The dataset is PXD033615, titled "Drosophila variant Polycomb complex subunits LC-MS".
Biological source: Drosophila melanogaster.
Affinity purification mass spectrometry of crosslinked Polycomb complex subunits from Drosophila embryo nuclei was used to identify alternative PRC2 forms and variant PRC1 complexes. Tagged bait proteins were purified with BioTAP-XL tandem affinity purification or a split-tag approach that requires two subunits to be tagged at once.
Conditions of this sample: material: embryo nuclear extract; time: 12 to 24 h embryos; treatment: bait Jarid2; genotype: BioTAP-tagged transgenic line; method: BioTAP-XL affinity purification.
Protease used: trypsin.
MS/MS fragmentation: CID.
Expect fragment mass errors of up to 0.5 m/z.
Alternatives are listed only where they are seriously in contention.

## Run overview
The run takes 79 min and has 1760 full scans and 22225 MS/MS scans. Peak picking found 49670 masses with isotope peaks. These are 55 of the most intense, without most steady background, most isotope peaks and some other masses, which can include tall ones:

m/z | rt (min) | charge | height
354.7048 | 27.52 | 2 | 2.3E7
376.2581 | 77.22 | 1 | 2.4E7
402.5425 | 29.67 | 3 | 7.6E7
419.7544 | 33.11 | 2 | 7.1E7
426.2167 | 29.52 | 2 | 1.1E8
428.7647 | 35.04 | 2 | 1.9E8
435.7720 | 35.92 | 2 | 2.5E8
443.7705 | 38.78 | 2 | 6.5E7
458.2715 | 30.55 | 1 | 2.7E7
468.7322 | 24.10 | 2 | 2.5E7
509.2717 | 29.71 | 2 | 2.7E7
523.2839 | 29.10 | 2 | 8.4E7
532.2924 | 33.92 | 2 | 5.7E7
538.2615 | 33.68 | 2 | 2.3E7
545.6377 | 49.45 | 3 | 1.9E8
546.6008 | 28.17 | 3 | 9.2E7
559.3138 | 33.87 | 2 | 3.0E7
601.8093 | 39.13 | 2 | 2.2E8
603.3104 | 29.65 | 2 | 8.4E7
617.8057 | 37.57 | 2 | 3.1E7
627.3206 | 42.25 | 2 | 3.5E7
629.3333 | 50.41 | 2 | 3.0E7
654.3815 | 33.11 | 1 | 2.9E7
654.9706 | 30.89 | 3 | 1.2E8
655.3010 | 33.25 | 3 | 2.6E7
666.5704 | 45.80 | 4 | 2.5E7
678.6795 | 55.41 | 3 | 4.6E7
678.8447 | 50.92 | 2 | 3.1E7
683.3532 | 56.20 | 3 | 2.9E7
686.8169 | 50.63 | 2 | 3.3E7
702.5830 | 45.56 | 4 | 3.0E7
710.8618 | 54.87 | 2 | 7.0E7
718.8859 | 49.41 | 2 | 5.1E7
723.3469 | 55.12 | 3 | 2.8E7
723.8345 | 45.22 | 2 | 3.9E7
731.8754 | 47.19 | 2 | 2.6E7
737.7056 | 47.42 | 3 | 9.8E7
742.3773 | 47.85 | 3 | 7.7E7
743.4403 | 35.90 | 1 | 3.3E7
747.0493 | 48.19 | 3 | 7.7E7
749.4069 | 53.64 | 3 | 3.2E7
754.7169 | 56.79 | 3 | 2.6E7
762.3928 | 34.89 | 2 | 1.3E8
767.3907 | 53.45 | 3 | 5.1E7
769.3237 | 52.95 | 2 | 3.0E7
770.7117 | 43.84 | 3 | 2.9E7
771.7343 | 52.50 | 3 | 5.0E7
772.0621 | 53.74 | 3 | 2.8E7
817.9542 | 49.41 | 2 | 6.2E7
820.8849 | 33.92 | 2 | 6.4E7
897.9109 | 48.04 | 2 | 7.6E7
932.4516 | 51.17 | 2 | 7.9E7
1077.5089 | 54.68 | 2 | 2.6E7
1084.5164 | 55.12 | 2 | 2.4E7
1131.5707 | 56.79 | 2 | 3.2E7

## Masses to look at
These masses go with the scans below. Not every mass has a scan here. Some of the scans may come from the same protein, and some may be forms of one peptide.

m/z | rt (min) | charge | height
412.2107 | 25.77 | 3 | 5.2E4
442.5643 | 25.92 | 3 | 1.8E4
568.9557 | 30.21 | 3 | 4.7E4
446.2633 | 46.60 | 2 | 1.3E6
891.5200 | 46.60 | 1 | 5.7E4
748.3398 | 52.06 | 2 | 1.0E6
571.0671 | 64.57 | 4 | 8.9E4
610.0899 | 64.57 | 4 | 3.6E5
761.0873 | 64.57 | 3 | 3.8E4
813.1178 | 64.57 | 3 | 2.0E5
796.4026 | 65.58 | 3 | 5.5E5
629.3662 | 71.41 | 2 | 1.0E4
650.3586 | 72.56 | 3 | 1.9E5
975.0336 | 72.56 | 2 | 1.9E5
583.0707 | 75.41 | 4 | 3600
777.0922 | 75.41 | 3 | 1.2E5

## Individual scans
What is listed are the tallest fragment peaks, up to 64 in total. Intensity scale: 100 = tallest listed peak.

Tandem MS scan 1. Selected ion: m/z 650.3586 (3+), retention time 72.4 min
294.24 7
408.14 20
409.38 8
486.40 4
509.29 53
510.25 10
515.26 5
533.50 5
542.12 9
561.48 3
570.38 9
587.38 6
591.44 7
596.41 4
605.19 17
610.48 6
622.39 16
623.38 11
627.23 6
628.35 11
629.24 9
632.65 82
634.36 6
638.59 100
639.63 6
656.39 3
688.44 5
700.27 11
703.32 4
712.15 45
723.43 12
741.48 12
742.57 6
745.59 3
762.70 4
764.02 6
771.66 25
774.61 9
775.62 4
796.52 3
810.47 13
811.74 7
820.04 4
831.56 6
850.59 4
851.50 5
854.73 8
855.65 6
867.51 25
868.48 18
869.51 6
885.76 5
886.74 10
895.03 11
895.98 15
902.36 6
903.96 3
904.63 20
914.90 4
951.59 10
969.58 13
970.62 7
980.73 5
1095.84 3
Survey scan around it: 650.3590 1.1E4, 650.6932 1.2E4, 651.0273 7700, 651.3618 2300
Labelled peaks: 294.24 y2; 408.14 y3; 509.29 y4; 622.39 y5; 723.43 y6; 810.47 y7; 867.51 y8; 774.61 y14++; 903.96 y17++; 515.26 b6; 628.35 b7; 741.48 b8; 969.58 b10; 542.12 b11++; 570.38 b12++; 771.66 b16++; 895.03 y17-H2O++; 951.59 b10-H2O; 712.15 b15-H2O++; 605.19 y11++ or b13-H2O++; 510.25 y4 iso1; 742.57 b8 iso1; 868.48 y8 iso1; 970.62 b10 iso1
Possible sequences:
1. AASGDLIIIDLGSTLTNFK (99%)

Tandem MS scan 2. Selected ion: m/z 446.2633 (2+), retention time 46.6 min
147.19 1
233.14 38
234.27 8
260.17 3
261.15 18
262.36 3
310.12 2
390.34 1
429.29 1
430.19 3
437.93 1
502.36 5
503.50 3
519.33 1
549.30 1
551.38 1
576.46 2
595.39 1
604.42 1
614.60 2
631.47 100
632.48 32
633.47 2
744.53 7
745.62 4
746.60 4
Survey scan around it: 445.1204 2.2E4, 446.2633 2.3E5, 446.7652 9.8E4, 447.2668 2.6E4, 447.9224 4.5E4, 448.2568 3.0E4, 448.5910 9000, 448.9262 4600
Labelled peaks: 147.19 y1; 260.17 y2; 502.36 y4; 631.47 y5; 744.53 y6; 261.15 b2; 519.33 b4; 233.14 a2
Possible sequences:
1. FIEELIK (99%)

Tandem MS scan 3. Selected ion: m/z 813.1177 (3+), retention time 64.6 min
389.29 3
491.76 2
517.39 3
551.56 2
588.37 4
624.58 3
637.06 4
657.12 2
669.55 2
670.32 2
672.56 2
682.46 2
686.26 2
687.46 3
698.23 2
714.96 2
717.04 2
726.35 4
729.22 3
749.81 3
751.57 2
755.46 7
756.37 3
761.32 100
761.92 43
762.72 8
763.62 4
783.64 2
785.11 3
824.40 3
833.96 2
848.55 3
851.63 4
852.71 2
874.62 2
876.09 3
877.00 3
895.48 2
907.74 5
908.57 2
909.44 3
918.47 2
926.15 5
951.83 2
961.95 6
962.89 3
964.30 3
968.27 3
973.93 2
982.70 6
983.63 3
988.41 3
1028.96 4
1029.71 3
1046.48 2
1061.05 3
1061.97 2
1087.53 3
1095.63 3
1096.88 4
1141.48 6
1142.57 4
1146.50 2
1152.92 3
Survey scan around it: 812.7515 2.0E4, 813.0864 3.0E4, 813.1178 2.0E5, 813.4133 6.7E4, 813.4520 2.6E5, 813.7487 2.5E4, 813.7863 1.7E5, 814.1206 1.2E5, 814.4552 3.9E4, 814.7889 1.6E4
Labelled peaks: 389.29 y4; 517.39 y6; 588.37 y7; 687.46 y8; 824.40 y9; 982.70 y11; 1095.63 y12; 907.74 y19++; 964.30 y20++; 761.32 y23+++; 876.09 b17++; 983.63 y11 iso1
Possible sequences:
1. GVPQEIIHLIGQGISAHVAGAAGNK (99%)

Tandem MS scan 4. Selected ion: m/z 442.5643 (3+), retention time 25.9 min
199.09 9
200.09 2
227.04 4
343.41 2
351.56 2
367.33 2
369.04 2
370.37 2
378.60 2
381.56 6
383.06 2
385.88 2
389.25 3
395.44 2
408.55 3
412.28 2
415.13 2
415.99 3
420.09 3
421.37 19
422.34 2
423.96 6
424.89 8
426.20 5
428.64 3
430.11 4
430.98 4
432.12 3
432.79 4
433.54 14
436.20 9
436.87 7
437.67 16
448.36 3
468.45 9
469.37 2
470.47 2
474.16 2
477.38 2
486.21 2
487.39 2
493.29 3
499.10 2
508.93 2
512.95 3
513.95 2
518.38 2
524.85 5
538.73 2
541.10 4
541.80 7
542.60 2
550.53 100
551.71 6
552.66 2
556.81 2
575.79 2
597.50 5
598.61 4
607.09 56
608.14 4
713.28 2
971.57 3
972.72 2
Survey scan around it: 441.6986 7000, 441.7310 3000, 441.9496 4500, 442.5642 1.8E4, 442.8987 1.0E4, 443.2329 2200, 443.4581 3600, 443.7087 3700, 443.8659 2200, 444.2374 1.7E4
Labelled peaks: 468.45 y4; 597.50 y5; 437.67 y7++; 971.57 y8; 550.53 y9++; 607.09 y10++; 430.11 b7++; 469.37 y4 iso1
Possible sequences:
1. IIKPNYESM[Oxidation]SK (95%)

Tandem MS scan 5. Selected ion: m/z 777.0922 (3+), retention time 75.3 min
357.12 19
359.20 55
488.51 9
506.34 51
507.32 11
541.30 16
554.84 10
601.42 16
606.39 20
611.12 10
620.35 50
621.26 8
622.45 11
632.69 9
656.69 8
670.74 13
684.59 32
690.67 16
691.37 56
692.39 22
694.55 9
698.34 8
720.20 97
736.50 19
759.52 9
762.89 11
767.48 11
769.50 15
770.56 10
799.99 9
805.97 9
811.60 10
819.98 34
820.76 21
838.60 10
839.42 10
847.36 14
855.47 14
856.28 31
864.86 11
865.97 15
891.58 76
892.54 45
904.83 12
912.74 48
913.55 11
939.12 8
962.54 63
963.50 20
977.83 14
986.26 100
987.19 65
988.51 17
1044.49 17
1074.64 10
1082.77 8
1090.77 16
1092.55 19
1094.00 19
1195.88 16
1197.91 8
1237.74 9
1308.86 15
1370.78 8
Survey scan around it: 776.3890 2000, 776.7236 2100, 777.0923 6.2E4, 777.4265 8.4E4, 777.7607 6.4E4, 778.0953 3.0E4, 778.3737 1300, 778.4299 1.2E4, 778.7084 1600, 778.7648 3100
Labelled peaks: 359.20 y3; 506.34 y4; 620.35 y5; 691.37 y6; 891.58 y8; 962.54 y9; 1237.74 y11; 864.86 y16++; 357.12 b3; 601.42 b5; 698.34 b6; 769.50 b7; 684.59 b12++; 720.20 b13++; 819.98 b15++; 855.47 b16++; 912.74 b17++; 986.26 b18++; 1074.64 b10-H2O; 767.48 b14-H2O++; 1092.55 b10 or b20++; 507.32 y4 iso1; 621.26 y5 iso1; 692.39 y6 iso1; 892.54 y8 iso1; 963.50 y9 iso1
Possible sequences:
1. DKLPFPAPIIFQAISANFPDK (99%)

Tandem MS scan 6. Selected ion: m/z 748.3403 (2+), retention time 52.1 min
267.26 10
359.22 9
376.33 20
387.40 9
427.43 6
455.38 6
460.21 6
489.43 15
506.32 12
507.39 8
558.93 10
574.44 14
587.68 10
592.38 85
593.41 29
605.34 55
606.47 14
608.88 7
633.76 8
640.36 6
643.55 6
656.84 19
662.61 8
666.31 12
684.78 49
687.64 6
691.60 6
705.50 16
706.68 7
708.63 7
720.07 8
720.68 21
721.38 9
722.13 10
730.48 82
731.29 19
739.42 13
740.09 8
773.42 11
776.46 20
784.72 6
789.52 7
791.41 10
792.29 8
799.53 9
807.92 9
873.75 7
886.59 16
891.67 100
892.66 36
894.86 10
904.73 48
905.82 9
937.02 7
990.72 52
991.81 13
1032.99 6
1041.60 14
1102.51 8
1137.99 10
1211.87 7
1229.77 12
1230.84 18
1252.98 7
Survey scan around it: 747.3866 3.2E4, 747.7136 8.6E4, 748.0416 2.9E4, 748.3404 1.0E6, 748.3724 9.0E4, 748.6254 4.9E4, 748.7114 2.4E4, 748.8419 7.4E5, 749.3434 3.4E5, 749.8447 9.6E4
Labelled peaks: 267.26 y2; 455.38 y4; 592.38 y5; 705.50 y6; 776.46 y7; 891.67 y8; 990.72 y9; 662.61 y12++; 720.07 y13++; 359.22 b4; 506.32 b5; 605.34 b6; 791.41 b8; 904.73 b9; 1041.60 b10; 1229.77 b12; 574.44 y5-H2O; 687.64 y6-H2O; 773.42 b8-H2O; 886.59 b9-H2O; 739.42 parent-H2O++; 593.41 y5 iso1; 606.47 b6 iso1; 706.68 y6 iso1; 892.66 y8 iso1; 905.82 b9 iso1; 991.81 y9 iso1
Possible sequences:
1. GDADFVDAIHTSTF (99%)

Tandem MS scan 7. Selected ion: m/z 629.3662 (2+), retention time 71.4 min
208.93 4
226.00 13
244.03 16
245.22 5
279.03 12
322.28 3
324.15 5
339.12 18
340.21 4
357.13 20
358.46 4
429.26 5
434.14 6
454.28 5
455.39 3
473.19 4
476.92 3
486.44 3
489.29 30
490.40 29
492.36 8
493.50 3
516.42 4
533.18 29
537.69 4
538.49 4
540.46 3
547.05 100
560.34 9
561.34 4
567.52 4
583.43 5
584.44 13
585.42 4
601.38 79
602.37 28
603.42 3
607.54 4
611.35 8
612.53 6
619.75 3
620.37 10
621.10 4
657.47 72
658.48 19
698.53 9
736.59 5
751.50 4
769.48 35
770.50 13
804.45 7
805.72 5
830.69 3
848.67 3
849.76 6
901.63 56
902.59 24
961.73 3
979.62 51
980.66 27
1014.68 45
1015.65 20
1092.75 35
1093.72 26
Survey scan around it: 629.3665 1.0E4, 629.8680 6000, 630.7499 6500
Compared with scan 5, the neutral mass is about 1071.54 Da lighter. The peaks in common include scan 5's b3, b5, b6 and b7.
Labelled peaks: 279.03 y2; 489.29 y4; 560.34 y5; 657.47 y6; 804.45 y7; 901.63 y8; 1014.68 y9; 244.03 b2; 357.13 b3; 454.28 b4; 601.38 b5; 698.53 b6; 769.48 b7; 979.62 b9; 1092.75 b10; 547.05 b10++; 226.00 b2-H2O; 339.12 b3-H2O; 583.43 b5-H2O; 584.44 b5-NH3; 751.50 b7-H2O; 848.67 b8-H2O; 961.73 b9-H2O; 620.37 parent-H2O++; 561.34 y5 iso1; 585.42 b5-NH3 iso1; 602.37 b5 iso1; 658.48 y6 iso1; 770.50 b7 iso1; 902.59 y8 iso1; 980.66 b9 iso1; 1015.65 y9 iso1; 1093.72 b10 iso1
Possible sequences:
1. DKLPFPAPIIF (99%)

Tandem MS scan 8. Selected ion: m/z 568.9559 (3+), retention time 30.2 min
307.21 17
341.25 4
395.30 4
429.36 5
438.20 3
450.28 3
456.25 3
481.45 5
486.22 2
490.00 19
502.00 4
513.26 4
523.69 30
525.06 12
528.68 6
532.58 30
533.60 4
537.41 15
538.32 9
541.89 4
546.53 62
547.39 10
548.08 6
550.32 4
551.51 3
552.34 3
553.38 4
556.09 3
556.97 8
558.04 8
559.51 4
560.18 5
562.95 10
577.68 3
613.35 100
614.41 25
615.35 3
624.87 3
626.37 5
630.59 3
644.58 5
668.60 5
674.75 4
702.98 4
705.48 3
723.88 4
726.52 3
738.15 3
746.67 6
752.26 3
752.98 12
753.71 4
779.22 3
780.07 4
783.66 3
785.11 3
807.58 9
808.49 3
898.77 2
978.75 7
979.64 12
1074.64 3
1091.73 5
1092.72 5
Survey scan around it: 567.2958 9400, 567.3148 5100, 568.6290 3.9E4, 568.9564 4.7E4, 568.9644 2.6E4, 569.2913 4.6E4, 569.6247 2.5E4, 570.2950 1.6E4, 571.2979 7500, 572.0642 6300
Labelled peaks: 429.36 y4; 613.35 y6; 307.21 y6++; 726.52 y7; 783.66 y8; 898.77 y9; 644.58 b6; 807.58 b7; 979.64 b9; 1092.72 b10; 546.53 b10++; 780.07 b15++; 614.41 y6 iso1; 808.49 b7 iso1
Possible sequences:
1. RAEVTSYN[Deamidated]GIPSGPQK (98%)

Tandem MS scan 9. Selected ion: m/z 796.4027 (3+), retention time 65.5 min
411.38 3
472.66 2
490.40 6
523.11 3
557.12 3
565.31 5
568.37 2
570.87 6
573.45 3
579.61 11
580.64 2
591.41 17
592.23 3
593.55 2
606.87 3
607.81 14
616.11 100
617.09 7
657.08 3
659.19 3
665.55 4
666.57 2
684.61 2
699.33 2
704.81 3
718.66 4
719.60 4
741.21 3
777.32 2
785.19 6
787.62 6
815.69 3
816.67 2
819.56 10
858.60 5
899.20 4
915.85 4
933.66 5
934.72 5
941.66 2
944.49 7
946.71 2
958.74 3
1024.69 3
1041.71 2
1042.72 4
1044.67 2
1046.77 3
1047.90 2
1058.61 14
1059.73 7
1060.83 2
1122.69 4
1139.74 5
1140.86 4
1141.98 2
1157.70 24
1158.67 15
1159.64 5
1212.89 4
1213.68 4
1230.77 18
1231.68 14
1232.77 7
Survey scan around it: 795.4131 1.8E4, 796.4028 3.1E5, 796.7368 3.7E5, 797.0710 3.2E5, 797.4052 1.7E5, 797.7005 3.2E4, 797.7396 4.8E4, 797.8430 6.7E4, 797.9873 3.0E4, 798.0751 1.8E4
Labelled peaks: 490.40 y3; 591.41 y4; 819.56 y6; 933.66 y7; 1046.77 y8; 1230.77 y10; 616.11 y10++; 665.55 y11++; 958.74 y16++; 815.69 b7; 1058.61 b9; 1157.70 b10; 579.61 b10++; 1042.72 b18++; 1139.74 b10-H2O; 592.23 y4 iso1; 1059.73 b9 iso1; 1140.86 b10-H2O iso1; 1158.67 b10 iso1; 1231.68 y10 iso1
Possible sequences:
1. WLTATELENVPSLNDITWER (99%)

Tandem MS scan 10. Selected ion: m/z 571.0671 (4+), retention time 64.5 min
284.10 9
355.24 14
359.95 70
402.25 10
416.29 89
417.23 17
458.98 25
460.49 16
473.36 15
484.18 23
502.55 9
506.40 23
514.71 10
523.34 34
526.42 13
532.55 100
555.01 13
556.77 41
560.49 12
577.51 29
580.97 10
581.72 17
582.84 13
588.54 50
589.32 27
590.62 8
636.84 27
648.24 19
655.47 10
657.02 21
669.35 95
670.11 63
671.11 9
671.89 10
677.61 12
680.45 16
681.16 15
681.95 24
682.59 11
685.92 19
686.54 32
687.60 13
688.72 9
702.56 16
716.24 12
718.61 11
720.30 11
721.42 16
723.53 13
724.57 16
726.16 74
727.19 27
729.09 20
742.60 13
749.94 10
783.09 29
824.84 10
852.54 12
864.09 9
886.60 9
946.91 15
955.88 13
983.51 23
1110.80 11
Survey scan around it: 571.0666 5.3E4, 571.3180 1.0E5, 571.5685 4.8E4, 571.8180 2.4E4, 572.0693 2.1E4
Labelled peaks: 588.54 y7; 726.16 y16++; 686.54 y21+++; 355.24 b3; 359.95 b6++; 416.29 b7++; 532.55 b15+++; 983.51 b9-H2O; 669.35 y15++ or y8-H2O
Possible sequences:
1. PQEIIHLIGQGISAHVAGAAGNK (99%)

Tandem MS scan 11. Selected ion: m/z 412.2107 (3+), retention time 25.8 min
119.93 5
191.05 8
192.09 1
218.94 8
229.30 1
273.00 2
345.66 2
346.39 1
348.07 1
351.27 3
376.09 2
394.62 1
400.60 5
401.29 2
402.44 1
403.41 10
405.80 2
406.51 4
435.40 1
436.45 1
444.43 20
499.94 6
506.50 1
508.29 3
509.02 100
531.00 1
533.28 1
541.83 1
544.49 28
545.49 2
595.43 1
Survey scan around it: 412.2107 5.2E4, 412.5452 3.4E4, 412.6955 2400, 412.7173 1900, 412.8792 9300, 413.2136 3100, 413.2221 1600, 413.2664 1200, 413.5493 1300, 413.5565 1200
Labelled peaks: 273.00 y5++; 351.27 y6++; 400.60 y7++; 444.43 y8++; 509.02 y9++; 544.49 y10++; 218.94 b2; 191.05 a2
Possible sequences:
1. FAESVRPGSER (99%)

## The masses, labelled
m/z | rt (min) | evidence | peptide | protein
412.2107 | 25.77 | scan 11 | FAESVRPGSER | Yp3
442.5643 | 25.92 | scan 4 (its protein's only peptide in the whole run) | IIKPNYESM[Oxidation]SK | ash2 (rests on one peptide)
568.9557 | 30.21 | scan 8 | RAEVTSYN[Deamidated]GIPSGPQK | E(z)
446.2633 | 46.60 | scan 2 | FIEELIK | E(z)
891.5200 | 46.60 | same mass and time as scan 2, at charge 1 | FIEELIK | E(z)
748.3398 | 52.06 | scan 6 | GDADFVDAIHTSTF | Yp3
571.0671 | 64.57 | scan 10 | PQEIIHLIGQGISAHVAGAAGNK | Yp3
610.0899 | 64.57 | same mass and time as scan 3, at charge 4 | GVPQEIIHLIGQGISAHVAGAAGNK | Yp3
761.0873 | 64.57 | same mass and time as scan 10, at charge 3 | PQEIIHLIGQGISAHVAGAAGNK | Yp3
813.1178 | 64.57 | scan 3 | GVPQEIIHLIGQGISAHVAGAAGNK | Yp3
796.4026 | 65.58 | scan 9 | WLTATELENVPSLNDITWER | Yp3
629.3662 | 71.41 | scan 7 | DKLPFPAPIIF | E(z)
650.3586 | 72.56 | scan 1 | AASGDLIIIDLGSTLTNFK | Yp3
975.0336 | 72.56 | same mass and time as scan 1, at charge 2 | AASGDLIIIDLGSTLTNFK | Yp3
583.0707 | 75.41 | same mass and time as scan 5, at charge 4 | DKLPFPAPIIFQAISANFPDK | E(z)
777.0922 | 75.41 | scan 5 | DKLPFPAPIIFQAISANFPDK | E(z)

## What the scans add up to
- Scans 1, 3, 6, 9, 10 and 11: 6 peptides of Vitellogenin-3 (Yp3, P06607). These scans cover residues 33-52, 190-208, 233-257, 291-304 and 343-353 of its 420 residues.
- Scans 2, 5, 7 and 8: 4 peptides of Histone-lysine N-methyltransferase E(z) (E(z), P42124). These scans cover residues 73-88, 138-144 and 256-276 of its 760 residues.